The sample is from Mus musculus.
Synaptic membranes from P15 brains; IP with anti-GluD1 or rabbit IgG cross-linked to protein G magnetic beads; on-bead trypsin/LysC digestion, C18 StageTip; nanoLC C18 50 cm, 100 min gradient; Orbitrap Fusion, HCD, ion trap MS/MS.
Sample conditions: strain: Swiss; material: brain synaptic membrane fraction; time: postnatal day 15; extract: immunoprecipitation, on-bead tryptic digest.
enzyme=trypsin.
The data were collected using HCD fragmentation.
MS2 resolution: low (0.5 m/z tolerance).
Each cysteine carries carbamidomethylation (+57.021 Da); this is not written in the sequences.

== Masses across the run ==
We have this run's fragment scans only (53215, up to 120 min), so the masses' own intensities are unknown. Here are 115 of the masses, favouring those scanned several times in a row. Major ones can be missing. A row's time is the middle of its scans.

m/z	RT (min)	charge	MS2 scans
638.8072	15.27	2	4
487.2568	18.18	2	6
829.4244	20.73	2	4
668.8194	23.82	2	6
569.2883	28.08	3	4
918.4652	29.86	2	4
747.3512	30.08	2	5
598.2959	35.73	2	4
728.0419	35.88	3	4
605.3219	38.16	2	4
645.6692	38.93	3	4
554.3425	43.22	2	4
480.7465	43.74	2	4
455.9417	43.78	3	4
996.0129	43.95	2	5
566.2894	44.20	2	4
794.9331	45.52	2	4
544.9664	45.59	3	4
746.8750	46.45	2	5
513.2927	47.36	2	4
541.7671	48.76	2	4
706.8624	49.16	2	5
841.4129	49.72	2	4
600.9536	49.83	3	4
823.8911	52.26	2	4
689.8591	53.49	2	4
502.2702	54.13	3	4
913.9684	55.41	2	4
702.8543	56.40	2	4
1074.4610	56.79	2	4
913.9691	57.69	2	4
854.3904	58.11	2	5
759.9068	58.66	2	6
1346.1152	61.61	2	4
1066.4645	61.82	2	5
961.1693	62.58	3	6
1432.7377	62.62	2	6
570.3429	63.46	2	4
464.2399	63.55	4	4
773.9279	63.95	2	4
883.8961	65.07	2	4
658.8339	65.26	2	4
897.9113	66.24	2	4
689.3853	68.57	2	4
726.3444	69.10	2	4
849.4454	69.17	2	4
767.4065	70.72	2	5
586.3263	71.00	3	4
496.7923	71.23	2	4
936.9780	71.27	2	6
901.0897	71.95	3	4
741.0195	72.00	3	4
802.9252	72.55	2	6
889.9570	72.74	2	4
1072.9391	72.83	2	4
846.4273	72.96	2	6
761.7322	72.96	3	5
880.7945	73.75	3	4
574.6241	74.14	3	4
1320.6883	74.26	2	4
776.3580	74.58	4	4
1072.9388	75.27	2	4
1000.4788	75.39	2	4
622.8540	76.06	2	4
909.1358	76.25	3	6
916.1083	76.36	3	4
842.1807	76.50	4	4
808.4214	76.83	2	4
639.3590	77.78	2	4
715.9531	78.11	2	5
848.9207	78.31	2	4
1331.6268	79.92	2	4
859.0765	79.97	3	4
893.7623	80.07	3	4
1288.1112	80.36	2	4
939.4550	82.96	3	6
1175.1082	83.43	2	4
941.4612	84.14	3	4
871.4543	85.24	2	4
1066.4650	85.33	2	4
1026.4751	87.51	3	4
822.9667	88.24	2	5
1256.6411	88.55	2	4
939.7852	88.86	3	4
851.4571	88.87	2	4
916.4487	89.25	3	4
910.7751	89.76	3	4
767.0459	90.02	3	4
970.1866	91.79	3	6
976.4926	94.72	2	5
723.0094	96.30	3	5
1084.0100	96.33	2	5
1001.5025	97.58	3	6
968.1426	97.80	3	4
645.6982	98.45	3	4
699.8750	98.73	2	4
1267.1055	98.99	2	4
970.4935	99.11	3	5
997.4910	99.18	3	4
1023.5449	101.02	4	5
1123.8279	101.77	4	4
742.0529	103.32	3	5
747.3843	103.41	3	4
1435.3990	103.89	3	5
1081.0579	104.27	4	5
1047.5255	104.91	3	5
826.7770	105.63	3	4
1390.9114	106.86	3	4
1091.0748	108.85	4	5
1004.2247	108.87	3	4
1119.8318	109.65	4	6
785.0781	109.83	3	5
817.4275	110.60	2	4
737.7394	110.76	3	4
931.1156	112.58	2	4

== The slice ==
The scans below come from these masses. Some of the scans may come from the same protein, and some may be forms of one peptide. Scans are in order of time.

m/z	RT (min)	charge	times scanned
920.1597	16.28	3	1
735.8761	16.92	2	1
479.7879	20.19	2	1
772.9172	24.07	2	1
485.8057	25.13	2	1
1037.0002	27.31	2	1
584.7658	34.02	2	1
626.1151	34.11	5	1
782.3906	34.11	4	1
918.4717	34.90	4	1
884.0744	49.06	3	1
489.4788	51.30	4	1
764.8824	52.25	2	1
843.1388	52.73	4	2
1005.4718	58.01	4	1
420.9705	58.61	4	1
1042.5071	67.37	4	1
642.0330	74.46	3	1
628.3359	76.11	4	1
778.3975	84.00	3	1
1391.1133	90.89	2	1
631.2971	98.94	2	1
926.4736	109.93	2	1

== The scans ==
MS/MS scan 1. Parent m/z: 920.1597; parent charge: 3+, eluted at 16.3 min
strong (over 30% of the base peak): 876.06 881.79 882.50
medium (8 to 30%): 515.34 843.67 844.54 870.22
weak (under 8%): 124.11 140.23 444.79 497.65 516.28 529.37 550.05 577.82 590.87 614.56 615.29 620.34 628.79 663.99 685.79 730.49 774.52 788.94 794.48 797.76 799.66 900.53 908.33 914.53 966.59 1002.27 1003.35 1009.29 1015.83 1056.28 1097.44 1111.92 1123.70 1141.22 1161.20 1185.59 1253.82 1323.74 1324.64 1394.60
Possible identities: no peptide assigned

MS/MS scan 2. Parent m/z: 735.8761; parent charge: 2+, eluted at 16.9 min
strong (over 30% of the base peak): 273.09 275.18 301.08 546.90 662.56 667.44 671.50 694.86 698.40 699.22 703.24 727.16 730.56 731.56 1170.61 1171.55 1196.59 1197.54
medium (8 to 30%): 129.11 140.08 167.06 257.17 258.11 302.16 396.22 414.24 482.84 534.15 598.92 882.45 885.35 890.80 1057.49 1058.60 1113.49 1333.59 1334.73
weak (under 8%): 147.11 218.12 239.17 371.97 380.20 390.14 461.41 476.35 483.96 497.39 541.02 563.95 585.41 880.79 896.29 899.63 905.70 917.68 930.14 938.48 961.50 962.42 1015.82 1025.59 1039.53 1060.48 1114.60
Possible identities:
1. HYLGNRPVGSDQK	very high
From: Bridge-like lipid transfer protein family member 3B (Bltp3b, A2RSJ4)
Peak identities: [(727.16, "parent-H2O 2+"), (730.56, "y7"), (301.08, "b2"), (1170.61, "y11"), (667.44, "y12 2+"), (1171.55, "y11 M+1"), (1196.59, "b11"), (273.09, "a2"), (1197.54, "b11 M+1"), (275.18, "y2"), (1057.49, "y10"), (258.11, "y2-NH3"), (1058.60, "y10 M+1"), (396.22, "b3-H2O"), (414.24, "b3"), (598.92, "b11 2+"), (257.17, "y2-H2O"), (1333.59, "y12"), (129.11, "y1-H2O"), (534.15, "y5"), (585.41, "b5"), (1039.53, "y10-H2O"), (147.11, "y1"), (390.14, "y3")]

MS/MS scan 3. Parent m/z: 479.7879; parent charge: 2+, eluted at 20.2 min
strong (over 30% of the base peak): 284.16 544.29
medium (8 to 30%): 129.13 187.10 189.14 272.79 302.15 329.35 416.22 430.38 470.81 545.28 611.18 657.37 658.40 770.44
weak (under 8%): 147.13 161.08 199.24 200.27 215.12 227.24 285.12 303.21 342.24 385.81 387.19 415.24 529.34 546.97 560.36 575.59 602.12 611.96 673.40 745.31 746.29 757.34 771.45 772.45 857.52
Possible identities:
1. TSILPSGRK	very high
From: Protein 4.1 (Epb41, A2AD32)
Peak identities: [(544.29, "y5"), (284.16, "b3-H2O"), (302.15, "b3"), (545.28, "y5 M+1"), (657.37, "y6"), (272.79, "y5 2+"), (189.14, "b2"), (770.44, "y7"), (658.40, "y6 M+1"), (129.13, "y1-H2O"), (470.81, "parent-H2O 2+"), (329.35, "y6 2+"), (415.24, "b4"), (385.81, "y7 2+"), (161.08, "a2"), (147.13, "y1"), (303.21, "y2"), (215.12, "y4-H2O 2+"), (771.45, "y7 M+1"), (387.19, "a4"), (342.24, "y3-H2O"), (857.52, "y8")]

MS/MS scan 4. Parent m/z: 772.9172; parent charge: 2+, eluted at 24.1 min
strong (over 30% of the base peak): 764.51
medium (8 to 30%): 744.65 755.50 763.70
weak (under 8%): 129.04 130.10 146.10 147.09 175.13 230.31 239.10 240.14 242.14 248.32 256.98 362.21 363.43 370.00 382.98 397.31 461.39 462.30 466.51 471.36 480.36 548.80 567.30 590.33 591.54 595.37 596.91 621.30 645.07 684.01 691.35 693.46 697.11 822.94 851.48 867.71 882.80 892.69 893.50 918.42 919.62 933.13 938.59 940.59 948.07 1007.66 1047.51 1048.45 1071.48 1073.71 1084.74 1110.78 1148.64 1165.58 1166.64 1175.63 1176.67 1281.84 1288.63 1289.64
Possible identities:
1. QQLKESQLEVNTK	very high
From: Leucine zipper putative tumor suppressor 1 (Lzts1, P60853)
Peak identities: [(763.70, "parent-H2O 2+"), (1047.51, "y9"), (461.39, "y4"), (129.04, "y1-H2O"), (645.07, "y11 2+"), (1175.63, "y10"), (256.98, "b2"), (1288.63, "y11"), (362.21, "y3"), (918.42, "y8"), (1176.67, "y10 M+1"), (1048.45, "y9 M+1"), (590.33, "y5"), (147.09, "y1"), (1166.64, "b10-NH3"), (919.62, "y8 M+1"), (462.30, "y4 M+1"), (1165.58, "b10-H2O"), (239.10, "b2-H2O")]

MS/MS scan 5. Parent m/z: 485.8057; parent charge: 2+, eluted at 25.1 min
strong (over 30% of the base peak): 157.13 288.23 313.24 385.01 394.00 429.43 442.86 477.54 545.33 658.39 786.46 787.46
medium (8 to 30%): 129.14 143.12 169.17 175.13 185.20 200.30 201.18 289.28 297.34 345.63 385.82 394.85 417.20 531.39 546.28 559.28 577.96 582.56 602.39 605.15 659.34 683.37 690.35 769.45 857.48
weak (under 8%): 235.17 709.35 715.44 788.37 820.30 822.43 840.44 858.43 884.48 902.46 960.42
Possible identities:
1. LAQLKELR	very high
From: Protein 4.1 (Epb41, A2AD32)
Peak identities: [(429.43, "y7 2+"), (394.00, "y6 2+"), (658.39, "y5"), (288.23, "y2"), (545.33, "y4"), (786.46, "y6"), (313.24, "b3"), (157.13, "a2 or y1-H2O"), (185.20, "b2"), (417.20, "y3"), (659.34, "y5 M+1"), (175.13, "y1"), (546.28, "y4 M+1"), (857.48, "y7"), (683.37, "b6"), (769.45, "y6-NH3"), (858.43, "y7 M+1"), (840.44, "y7-NH3")]

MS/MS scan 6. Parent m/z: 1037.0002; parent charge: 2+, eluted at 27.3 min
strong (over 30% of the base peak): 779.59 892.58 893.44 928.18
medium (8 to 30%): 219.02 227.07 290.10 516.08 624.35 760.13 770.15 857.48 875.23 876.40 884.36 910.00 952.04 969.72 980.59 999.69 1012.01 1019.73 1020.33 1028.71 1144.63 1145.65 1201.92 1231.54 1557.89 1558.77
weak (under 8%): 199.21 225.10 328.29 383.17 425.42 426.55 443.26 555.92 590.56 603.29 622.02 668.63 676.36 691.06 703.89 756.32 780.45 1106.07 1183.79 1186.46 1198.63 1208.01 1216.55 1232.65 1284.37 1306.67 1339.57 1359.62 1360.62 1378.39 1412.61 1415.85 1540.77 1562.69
Possible identities:
1. SMAPEPTQSSTVTSSAQHVK	very high
From: Bridge-like lipid transfer protein family member 3B (Bltp3b, A2RSJ4)
Peak identities: [(892.58, "y17 2+"), (779.59, "y15 2+"), (928.18, "y18 2+"), (1557.89, "y15"), (857.48, "y8"), (1231.54, "y12"), (290.10, "b3"), (516.08, "b5"), (1144.63, "y11"), (219.02, "b2"), (756.32, "y7"), (1540.77, "y15-NH3"), (1198.63, "b12-H2O"), (1216.55, "b12"), (1232.65, "y12 M+1"), (383.17, "y3"), (1359.62, "y13"), (1562.69, "b16")]

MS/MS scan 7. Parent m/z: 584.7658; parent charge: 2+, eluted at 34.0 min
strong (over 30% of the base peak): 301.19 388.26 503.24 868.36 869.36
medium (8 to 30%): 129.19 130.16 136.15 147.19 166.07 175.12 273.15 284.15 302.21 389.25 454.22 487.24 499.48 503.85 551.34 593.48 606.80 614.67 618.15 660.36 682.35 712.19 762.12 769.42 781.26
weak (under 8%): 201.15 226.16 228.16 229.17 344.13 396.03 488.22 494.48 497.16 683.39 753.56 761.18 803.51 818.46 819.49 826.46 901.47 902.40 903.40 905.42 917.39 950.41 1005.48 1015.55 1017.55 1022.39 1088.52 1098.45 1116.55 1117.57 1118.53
Possible identities:
1. YHWMYPGSK	very high
From: Neuronal membrane glycoprotein M6-b (Gpm6b, P35803)
Peak identities: [(301.19, "b2"), (868.36, "y7"), (388.26, "y4"), (503.24, "y8 2+"), (869.36, "y7 M+1"), (284.15, "b2-NH3"), (273.15, "a2 or y3-H2O"), (487.24, "b3"), (682.35, "y6"), (551.34, "y5"), (129.19, "y1-H2O"), (389.25, "y4 M+1"), (147.19, "y1"), (618.15, "b4"), (781.26, "b5"), (683.39, "y6 M+1"), (488.22, "b3 M+1"), (1022.39, "b8"), (1005.48, "y8"), (917.39, "b7-H2O")]

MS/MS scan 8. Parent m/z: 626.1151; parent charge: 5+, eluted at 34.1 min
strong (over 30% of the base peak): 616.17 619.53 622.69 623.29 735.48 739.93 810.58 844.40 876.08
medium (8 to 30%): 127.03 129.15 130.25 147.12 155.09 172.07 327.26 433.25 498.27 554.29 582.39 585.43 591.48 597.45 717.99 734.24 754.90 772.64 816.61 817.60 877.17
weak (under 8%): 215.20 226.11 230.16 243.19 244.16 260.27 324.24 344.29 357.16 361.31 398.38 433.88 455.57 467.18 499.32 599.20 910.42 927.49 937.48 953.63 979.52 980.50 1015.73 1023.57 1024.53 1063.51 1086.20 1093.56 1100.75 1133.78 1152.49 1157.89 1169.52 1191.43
Possible identities:
1. GNSDKPVNDNQWHNVVVSRDPGNVHTLK	very high
From: Neurexin-2 (Nrxn2, E9Q7X7)
Peak identities: [(622.69, "parent-H2O 5+"), (876.08, "y23 3+"), (810.58, "y21 3+"), (844.40, "b23 3+ or b15-H2O 2+"), (591.48, "y16 3+"), (129.15, "y1-H2O"), (734.24, "y19 3+"), (772.64, "y20 3+"), (754.90, "b20 3+"), (172.07, "b2"), (155.09, "b2-NH3"), (433.25, "y8 2+"), (597.45, "y5"), (147.12, "y1"), (582.39, "b6-NH3"), (585.43, "b11 2+"), (498.27, "y4"), (599.20, "b6"), (361.31, "y3"), (260.27, "y2"), (979.52, "y17 2+"), (243.19, "y2-NH3"), (927.49, "b9"), (344.29, "y3-NH3"), (357.16, "b4-NH3"), (1023.57, "b10-H2O"), (910.42, "b9-NH3"), (1169.52, "b11")]

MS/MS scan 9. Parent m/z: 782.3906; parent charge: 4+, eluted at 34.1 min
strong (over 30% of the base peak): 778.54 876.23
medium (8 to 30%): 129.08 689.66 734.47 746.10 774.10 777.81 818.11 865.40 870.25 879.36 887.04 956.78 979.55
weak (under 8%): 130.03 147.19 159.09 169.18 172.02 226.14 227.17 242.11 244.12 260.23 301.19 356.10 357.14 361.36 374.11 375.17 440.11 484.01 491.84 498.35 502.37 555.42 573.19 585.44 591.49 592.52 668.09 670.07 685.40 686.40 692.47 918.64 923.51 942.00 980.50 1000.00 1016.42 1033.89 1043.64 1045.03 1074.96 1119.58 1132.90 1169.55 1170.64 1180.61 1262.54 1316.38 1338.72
Same neutral mass as scan 8, at another charge and at about the same time. The peaks in common include scan 8's b11, y1, y2, y3, y16 3+, y17 2+, y19 3+ and y23 3+.
Possible identities:
1. GNSDKPVNDNQWHNVVVSRDPGNVHTLK	very high
From: Neurexin-2 (Nrxn2, E9Q7X7)
Peak identities: [(876.23, "y23 3+"), (777.81, "parent-H2O 4+"), (734.47, "y19 3+"), (818.11, "y15 2+"), (956.78, "b26 3+ or y25 3+"), (870.25, "y23-NH3 3+ or y23-H2O 3+"), (865.40, "y8"), (129.08, "y1-H2O"), (979.55, "y17 2+"), (918.64, "y24 3+"), (260.23, "y2"), (147.19, "y1"), (374.11, "b4"), (591.49, "y16 3+"), (361.36, "y3"), (502.37, "b5"), (1043.64, "y18 2+"), (172.02, "b2"), (159.09, "imm W"), (1169.55, "b11"), (1170.64, "b11 M+1")]

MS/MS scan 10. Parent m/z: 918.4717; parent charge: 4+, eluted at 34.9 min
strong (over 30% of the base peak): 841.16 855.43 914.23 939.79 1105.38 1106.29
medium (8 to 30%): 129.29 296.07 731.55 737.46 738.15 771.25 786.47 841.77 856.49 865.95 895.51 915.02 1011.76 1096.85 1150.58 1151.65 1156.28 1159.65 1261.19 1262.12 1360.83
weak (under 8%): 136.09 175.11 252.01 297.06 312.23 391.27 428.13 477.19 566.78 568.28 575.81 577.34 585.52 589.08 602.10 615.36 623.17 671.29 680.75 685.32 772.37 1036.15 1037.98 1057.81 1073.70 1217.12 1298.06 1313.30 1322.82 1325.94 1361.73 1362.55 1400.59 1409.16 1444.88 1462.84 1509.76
Possible identities:
1. LRGTQEVAPPTPLTPTSHTANTSPRPVSGMERER	high
From: Casein kinase I isoform delta (Csnk1d, Q9DC28)
Peak identities: [(914.23, "parent-H2O 4+"), (939.79, "y26 3+"), (855.43, "b8"), (841.16, "y23 3+"), (1105.38, "y20 2+"), (856.49, "b8 M+1"), (1261.19, "y23 2+"), (1150.58, "b11"), (731.55, "b14 2+ or y20-H2O 3+"), (1156.28, "y21 2+"), (737.46, "y20 3+"), (1096.85, "y20-H2O 2+ or y20-NH3 2+"), (1360.83, "b13"), (1151.65, "b11 M+1"), (771.25, "y21 3+"), (1361.73, "b13 M+1"), (685.32, "b6"), (575.81, "b11 2+"), (175.11, "y1"), (589.08, "y4"), (1400.59, "y12")]

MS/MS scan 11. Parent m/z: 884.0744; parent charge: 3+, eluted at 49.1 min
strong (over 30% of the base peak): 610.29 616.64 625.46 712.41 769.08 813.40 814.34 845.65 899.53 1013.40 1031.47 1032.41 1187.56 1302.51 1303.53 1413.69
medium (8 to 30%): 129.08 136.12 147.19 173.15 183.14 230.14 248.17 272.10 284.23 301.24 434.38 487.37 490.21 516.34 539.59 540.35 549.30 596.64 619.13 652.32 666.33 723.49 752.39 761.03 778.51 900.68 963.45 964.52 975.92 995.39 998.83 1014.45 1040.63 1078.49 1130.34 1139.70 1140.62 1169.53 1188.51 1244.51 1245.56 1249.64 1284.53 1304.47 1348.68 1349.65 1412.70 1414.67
Possible identities: no reliable match

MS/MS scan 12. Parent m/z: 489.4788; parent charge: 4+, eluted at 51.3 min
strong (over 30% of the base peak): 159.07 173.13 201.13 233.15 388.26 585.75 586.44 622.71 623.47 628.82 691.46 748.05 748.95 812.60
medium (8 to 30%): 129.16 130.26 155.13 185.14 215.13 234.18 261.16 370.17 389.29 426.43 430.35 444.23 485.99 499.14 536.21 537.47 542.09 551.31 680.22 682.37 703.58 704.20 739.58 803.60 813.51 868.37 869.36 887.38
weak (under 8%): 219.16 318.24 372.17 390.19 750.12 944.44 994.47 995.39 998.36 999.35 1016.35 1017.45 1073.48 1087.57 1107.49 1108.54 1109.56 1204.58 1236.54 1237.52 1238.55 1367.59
Compared with scan 7, this peptide measures about 786.37 Da heavier. Recurring here: that scan's y4, y5, y6 and y7. Moved by the same mass: scan 7's b2 to 1087.57 (b9 here).
Possible identities:
1. AEMEIGRYHWMYPGSK	very high
From: Neuronal membrane glycoprotein M6-b (Gpm6b, P35803)
Peak identities: [(585.75, "y14 3+"), (173.13, "a2"), (748.05, "y12 2+"), (812.60, "y13 2+"), (388.26, "y4"), (201.13, "b2"), (159.07, "imm W"), (691.46, "y11 2+"), (682.37, "y6"), (129.16, "y1-H2O"), (542.09, "y13 3+"), (868.37, "y7"), (551.31, "y5"), (499.14, "y12 3+"), (389.29, "y4 M+1"), (869.36, "y7 M+1"), (803.60, "y13-H2O 2+"), (370.17, "y4-H2O"), (1087.57, "b9")]

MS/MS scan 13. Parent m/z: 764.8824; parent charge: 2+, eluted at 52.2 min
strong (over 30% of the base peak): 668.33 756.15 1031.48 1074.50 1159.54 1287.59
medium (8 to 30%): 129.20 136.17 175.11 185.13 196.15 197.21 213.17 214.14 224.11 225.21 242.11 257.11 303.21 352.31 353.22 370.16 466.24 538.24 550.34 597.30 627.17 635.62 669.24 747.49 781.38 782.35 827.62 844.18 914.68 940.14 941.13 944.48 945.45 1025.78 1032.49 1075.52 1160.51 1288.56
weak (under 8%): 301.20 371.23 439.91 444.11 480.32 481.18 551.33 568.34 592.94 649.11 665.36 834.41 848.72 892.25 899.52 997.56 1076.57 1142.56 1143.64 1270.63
Possible identities:
1. QLQQSYLAMYQR	very high
From: Leucine zipper putative tumor suppressor 1 (Lzts1, P60853)
Peak identities: [(756.15, "parent-H2O 2+"), (668.33, "y5"), (1031.48, "y8"), (1159.54, "y9"), (1287.59, "y10"), (781.38, "y6"), (944.48, "y7"), (214.14, "a2"), (1160.51, "y9 M+1"), (597.30, "y4"), (466.24, "y3"), (242.11, "b2"), (353.22, "b3-NH3"), (1288.56, "y10 M+1"), (1032.49, "y8 M+1"), (782.35, "y6 M+1"), (945.45, "y7 M+1"), (370.16, "b3"), (136.17, "imm Y"), (175.11, "y1"), (224.11, "b2-H2O"), (669.24, "y5 M+1"), (303.21, "y2"), (352.31, "b3-H2O"), (481.18, "b4-NH3"), (1142.56, "y9-NH3"), (568.34, "b5-NH3"), (1143.64, "y9-NH3 M+1"), (480.32, "b4-H2O"), (1270.63, "y10-NH3")]

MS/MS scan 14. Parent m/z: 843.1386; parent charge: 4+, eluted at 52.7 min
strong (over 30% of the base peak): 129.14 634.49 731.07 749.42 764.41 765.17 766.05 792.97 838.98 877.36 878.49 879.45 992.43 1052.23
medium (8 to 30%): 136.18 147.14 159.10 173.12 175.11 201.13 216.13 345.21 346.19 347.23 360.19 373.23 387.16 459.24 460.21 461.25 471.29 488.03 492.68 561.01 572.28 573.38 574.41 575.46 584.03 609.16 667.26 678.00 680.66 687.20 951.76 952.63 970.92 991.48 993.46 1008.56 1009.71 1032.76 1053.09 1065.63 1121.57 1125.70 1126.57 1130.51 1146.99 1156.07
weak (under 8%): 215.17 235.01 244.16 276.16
Possible identities:
1. SDDGSFHIRDSHLFNTGTDFKDGASSDSVVR	very high
From: Bridge-like lipid transfer protein family member 3B (Bltp3b, A2RSJ4)
Peak identities: [(838.98, "parent-H2O 4+"), (1052.23, "b19 2+"), (878.49, "y17 2+"), (877.36, "y9"), (634.49, "y12 2+"), (749.42, "y7"), (992.43, "y10"), (373.23, "y3"), (1125.70, "b20 2+"), (460.21, "y4"), (970.92, "b27 3+"), (993.46, "y10 M+1"), (678.00, "b12 2+"), (1008.56, "y19 2+"), (609.16, "b6"), (175.11, "y1"), (561.01, "y11 2+"), (1130.51, "b10"), (575.46, "y5")]

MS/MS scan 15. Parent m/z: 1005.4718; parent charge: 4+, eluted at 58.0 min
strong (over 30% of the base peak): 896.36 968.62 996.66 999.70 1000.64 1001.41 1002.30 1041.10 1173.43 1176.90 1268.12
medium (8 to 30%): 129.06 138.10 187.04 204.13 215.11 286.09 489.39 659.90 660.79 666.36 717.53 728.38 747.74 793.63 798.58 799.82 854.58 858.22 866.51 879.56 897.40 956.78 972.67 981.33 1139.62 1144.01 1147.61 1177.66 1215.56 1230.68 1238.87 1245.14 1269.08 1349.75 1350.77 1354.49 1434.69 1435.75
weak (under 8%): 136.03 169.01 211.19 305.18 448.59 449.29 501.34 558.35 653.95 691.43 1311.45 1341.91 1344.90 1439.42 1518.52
Possible identities:
1. DVASTDSDSVLNYRDGSTRLSLDDDGNHNPPSNPVTGK as its M+3 isotope	high
From: Bridge-like lipid transfer protein family member 3B (Bltp3b, A2RSJ4)
Peak identities: [(1041.10, "b29 3+"), (1000.64, "parent-H2O 4+"), (896.36, "y9"), (1176.90, "b22 2+"), (1268.12, "y36 3+"), (1215.56, "y34 3+"), (897.40, "y9 M+1"), (1147.61, "y11"), (215.11, "b2"), (659.90, "y19 3+ or y13 2+"), (1349.75, "b25 2+"), (187.04, "a2 or y2-NH3"), (793.63, "y23 3+"), (204.13, "y2"), (879.56, "y9-NH3"), (129.06, "y1-H2O"), (717.53, "y14 2+"), (747.74, "b21 3+"), (286.09, "b3"), (489.39, "b10 2+"), (448.59, "y9 2+"), (136.03, "imm Y"), (501.34, "y5"), (305.18, "y3")]

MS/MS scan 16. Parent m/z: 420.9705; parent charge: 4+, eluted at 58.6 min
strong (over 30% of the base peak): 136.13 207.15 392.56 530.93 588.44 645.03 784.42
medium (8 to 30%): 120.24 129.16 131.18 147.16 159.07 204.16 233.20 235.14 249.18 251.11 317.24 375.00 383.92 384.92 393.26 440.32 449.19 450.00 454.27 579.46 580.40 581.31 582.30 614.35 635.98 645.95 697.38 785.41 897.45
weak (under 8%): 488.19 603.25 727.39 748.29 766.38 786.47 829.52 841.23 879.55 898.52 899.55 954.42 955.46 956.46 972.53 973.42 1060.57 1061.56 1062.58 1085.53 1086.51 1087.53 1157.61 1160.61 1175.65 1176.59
Possible identities:
1. GTSFLDYLSDKHLGK	very high
From: Bridge-like lipid transfer protein family member 3B (Bltp3b, A2RSJ4)
Peak identities: [(136.13, "imm Y"), (784.42, "y7"), (530.93, "y9 2+"), (645.03, "y11 2+"), (588.44, "y10 2+"), (131.18, "a2"), (204.16, "y2"), (129.16, "y1-H2O"), (159.07, "b2"), (120.24, "imm F"), (454.27, "y4"), (317.24, "y3"), (449.19, "b8 2+ or y8 2+"), (582.30, "y5"), (785.41, "y7 M+1"), (383.92, "b7-H2O 2+ or y7-H2O 2+"), (897.45, "b8 or y8"), (579.46, "y10-H2O 2+"), (147.16, "y1"), (440.32, "b8-H2O 2+ or y8-H2O 2+"), (635.98, "y11-H2O 2+"), (697.38, "y6"), (614.35, "b11 2+"), (603.25, "b6-H2O"), (488.19, "b5-H2O"), (1060.57, "y9"), (1061.56, "y9 M+1"), (1175.65, "y10"), (1176.59, "y10 M+1")]

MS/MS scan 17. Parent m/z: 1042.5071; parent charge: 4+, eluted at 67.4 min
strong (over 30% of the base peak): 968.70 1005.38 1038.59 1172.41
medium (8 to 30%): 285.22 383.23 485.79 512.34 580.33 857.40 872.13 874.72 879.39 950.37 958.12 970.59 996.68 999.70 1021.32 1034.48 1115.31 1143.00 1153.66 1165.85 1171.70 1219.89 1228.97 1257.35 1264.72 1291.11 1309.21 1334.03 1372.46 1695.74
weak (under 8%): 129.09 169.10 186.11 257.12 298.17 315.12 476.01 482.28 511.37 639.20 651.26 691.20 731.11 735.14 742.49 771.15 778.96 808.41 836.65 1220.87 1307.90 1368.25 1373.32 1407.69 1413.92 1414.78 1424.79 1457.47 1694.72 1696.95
Possible identities:
1. APEPNNHTEYASIETGKVPRPEDTLTYADLDMVHLSR	high
From: Tyrosine-protein phosphatase non-receptor type substrate 1 (Ptpns1, Q2M4I8)
Peak identities: [(1005.38, "y27 3+"), (1143.00, "b31 3+"), (1291.11, "y34 3+"), (1257.35, "y22 2+"), (950.37, "b26 3+"), (1115.31, "y19 2+"), (970.59, "y8"), (1153.66, "b10"), (512.34, "y4"), (872.13, "y23 3+"), (485.79, "y8 2+"), (1372.46, "y24 2+"), (1695.74, "b16-NH3 M+1"), (857.40, "y7"), (1228.97, "y21 2+"), (1334.03, "y35 3+"), (1694.72, "b16-NH3"), (1307.90, "y23 2+"), (169.10, "b2"), (742.49, "y6"), (298.17, "b3"), (1407.69, "b13-NH3")]

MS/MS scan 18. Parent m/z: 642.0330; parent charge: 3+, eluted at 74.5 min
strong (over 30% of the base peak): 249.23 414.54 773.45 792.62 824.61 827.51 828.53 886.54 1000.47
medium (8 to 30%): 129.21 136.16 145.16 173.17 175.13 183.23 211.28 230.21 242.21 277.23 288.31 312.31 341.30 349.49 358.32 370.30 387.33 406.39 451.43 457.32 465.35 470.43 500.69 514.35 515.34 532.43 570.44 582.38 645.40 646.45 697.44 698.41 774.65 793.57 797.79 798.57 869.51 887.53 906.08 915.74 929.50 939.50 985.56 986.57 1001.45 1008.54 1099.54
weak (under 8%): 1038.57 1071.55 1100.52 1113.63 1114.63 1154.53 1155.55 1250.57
Possible identities:
1. TQQVLQLQVLQLQQEK	very high
From: Leucine zipper putative tumor suppressor 1 (Lzts1, P60853)
Peak identities: [(886.54, "y7"), (773.45, "y6"), (698.41, "b6"), (645.40, "y5"), (985.56, "y8"), (129.21, "y1-H2O"), (570.44, "b5"), (887.53, "y7 M+1"), (457.32, "b4"), (869.51, "y7-NH3"), (230.21, "b2"), (470.43, "b8 2+"), (532.43, "y4"), (939.50, "b8"), (358.32, "b3"), (514.35, "y4-H2O"), (986.57, "y8 M+1"), (1113.63, "y9"), (1038.57, "b9"), (1114.63, "y9 M+1")]

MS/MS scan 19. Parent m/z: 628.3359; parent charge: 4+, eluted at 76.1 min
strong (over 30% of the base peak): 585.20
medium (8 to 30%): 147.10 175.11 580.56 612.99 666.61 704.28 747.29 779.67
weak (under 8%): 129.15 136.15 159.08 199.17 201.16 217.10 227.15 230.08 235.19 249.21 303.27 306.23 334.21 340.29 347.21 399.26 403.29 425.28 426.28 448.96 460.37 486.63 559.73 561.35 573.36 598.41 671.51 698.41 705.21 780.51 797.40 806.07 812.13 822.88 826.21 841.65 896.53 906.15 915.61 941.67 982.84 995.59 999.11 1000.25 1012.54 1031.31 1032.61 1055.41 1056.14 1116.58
Possible identities:
1. SSPEISLRFESGPGAVVHSLLAEK	very high
From: Bridge-like lipid transfer protein family member 3B (Bltp3b, A2RSJ4)
Peak identities: [(779.67, "y22 3+"), (704.28, "y20 3+"), (666.61, "y19 3+"), (747.29, "y15 2+ or y21 3+"), (175.11, "b2"), (147.10, "y1"), (797.40, "y7"), (399.26, "y7 2+"), (129.15, "y1-H2O"), (999.11, "y19 2+"), (896.53, "y8"), (573.36, "y5"), (995.59, "y9"), (347.21, "y3")]

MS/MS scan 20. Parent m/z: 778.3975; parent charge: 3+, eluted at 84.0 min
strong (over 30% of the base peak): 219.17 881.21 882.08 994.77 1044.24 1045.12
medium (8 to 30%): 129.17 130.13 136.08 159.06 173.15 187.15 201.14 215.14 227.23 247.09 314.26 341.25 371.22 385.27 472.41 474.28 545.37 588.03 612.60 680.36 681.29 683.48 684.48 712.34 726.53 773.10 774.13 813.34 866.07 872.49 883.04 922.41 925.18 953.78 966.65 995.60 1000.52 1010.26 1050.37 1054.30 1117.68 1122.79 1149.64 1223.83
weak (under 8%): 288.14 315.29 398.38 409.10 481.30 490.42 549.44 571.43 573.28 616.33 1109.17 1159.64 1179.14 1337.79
Possible identities:
1. VFVGGLPPDIDEDEITASFRR	high
From: Cytoplasmic polyadenylation element binding protein 2 (Cpeb2, E9Q969) (or a close relative)
Peak identities: [(881.21, "y15 2+"), (994.77, "y18 2+"), (1044.24, "y19 2+"), (219.17, "a2"), (247.09, "b2"), (726.53, "y12 2+"), (1117.68, "y20 2+"), (545.37, "a6"), (612.60, "y10 2+"), (385.27, "b4-H2O"), (573.28, "b6"), (490.42, "y8 2+")]

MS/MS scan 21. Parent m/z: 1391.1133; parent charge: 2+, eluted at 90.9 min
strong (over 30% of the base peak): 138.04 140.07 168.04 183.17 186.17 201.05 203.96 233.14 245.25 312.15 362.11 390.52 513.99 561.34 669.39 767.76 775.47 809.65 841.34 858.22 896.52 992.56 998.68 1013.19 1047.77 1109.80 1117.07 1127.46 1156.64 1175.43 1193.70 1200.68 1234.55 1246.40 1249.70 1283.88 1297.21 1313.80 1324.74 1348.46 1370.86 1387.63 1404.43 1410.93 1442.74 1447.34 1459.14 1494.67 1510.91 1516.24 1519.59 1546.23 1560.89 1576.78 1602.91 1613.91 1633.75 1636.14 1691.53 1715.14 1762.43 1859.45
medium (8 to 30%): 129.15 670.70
Possible identities: no reliable match

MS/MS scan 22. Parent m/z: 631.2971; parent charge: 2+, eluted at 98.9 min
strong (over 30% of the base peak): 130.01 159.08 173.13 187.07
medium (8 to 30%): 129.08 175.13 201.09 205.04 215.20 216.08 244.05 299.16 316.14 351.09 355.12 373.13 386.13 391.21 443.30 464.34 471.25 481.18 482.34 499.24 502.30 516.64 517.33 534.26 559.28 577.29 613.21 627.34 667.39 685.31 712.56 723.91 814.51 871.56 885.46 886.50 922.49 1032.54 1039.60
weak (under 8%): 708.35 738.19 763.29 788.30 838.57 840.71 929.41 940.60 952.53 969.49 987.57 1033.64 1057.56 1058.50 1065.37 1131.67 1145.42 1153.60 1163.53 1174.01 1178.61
Possible identities:
1. SLGQLWEGWEG	very high
From: Extracellular sulfatase Sulf-2 (Sulf2, Q8CFG0)
Peak identities: [(187.07, "y2-H2O"), (159.08, "imm W"), (173.13, "a2"), (373.13, "y3-H2O"), (201.09, "b2"), (205.04, "y2"), (499.24, "b5"), (577.29, "y5"), (386.13, "b4"), (667.39, "b6-H2O"), (685.31, "b6"), (481.18, "b5-H2O"), (391.21, "y3"), (814.51, "b7"), (471.25, "a5"), (763.29, "y6"), (1057.56, "b9")]

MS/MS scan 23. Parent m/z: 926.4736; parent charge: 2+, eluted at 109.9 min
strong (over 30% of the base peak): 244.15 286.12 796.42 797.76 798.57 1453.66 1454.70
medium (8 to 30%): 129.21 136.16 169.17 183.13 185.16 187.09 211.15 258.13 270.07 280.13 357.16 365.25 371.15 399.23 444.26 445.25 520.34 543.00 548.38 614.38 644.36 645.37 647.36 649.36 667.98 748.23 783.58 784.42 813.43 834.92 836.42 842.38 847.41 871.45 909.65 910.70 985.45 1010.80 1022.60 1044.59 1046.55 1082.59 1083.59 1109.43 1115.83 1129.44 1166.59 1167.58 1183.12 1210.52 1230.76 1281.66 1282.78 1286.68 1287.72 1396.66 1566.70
Possible identities:
1. ADVLGDDGSLLFEYLPK	very high
From: Zinc finger and BTB domain-containing protein 46 (Zbtb46, Q8BID6)
Peak identities: [(286.12, "b3"), (244.15, "y2"), (1453.66, "y13"), (1454.70, "y13 M+1"), (796.42, "y6"), (1022.60, "y8"), (1166.59, "y10"), (357.16, "y3"), (1396.66, "y12"), (1281.66, "y11"), (649.36, "y5"), (136.16, "imm Y"), (520.34, "y4"), (399.23, "b4"), (1282.78, "y11 M+1"), (1167.58, "y10 M+1"), (187.09, "b2"), (1566.70, "y14"), (258.13, "a3"), (371.15, "a4")]

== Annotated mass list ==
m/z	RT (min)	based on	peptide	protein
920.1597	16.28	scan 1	unlabelled	-
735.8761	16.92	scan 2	HYLGNRPVGSDQK	Bltp3b
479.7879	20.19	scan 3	TSILPSGRK	Epb41
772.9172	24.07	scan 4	QQLKESQLEVNTK	Lzts1
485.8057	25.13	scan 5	LAQLKELR	Epb41
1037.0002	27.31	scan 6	SMAPEPTQSSTVTSSAQHVK	Bltp3b
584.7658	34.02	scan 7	YHWMYPGSK	Gpm6b
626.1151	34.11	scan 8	GNSDKPVNDNQWHNVVVSRDPGNVHTLK	Nrxn2
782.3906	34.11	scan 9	GNSDKPVNDNQWHNVVVSRDPGNVHTLK	Nrxn2
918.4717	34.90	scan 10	LRGTQEVAPPTPLTPTSHTANTSPRPVSGMERER	Csnk1d
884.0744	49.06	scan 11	unlabelled	-
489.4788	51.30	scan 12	AEMEIGRYHWMYPGSK	Gpm6b
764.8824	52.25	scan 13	QLQQSYLAMYQR	Lzts1
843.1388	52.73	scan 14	SDDGSFHIRDSHLFNTGTDFKDGASSDSVVR	Bltp3b
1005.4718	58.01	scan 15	DVASTDSDSVLNYRDGSTRLSLDDDGNHNPPSNPVTGK as its M+3 isotope	Bltp3b
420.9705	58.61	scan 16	GTSFLDYLSDKHLGK	Bltp3b
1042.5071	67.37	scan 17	APEPNNHTEYASIETGKVPRPEDTLTYADLDMVHLSR	Ptpns1
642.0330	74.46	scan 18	TQQVLQLQVLQLQQEK	Lzts1
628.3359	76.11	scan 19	SSPEISLRFESGPGAVVHSLLAEK	Bltp3b
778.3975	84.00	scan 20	VFVGGLPPDIDEDEITASFRR	Cpeb2 (or a close relative)
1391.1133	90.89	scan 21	unlabelled	-
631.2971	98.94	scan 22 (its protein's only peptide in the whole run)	SLGQLWEGWEG	Sulf2 (rests on one peptide)
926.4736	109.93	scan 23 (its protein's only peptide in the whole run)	ADVLGDDGSLLFEYLPK	Zbtb46 (rests on one peptide)

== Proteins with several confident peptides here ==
- Scans 2, 6, 14, 15, 16 and 19: 6 peptides of Bridge-like lipid transfer protein family member 3B (Bltp3b, A2RSJ4). These scans cover residues 273-292, 959-973, 1000-1037, 1230-1242, 1249-1272 and 1350-1380 of its 1457 residues.
- Scans 3 and 5: 2 peptides of Protein 4.1 (Epb41, A2AD32). These scans cover residues 712-720 and 754-761 of its 767 residues.
- Scans 4, 13 and 18: 3 peptides of Leucine zipper putative tumor suppressor 1 (Lzts1, P60853). These scans cover residues 325-340, 394-406 and 548-559 of its 599 residues.
- Scans 7 and 12: 2 peptides of Neuronal membrane glycoprotein M6-b (Gpm6b, P35803). These scans cover residues 25-40 of its 328 residues.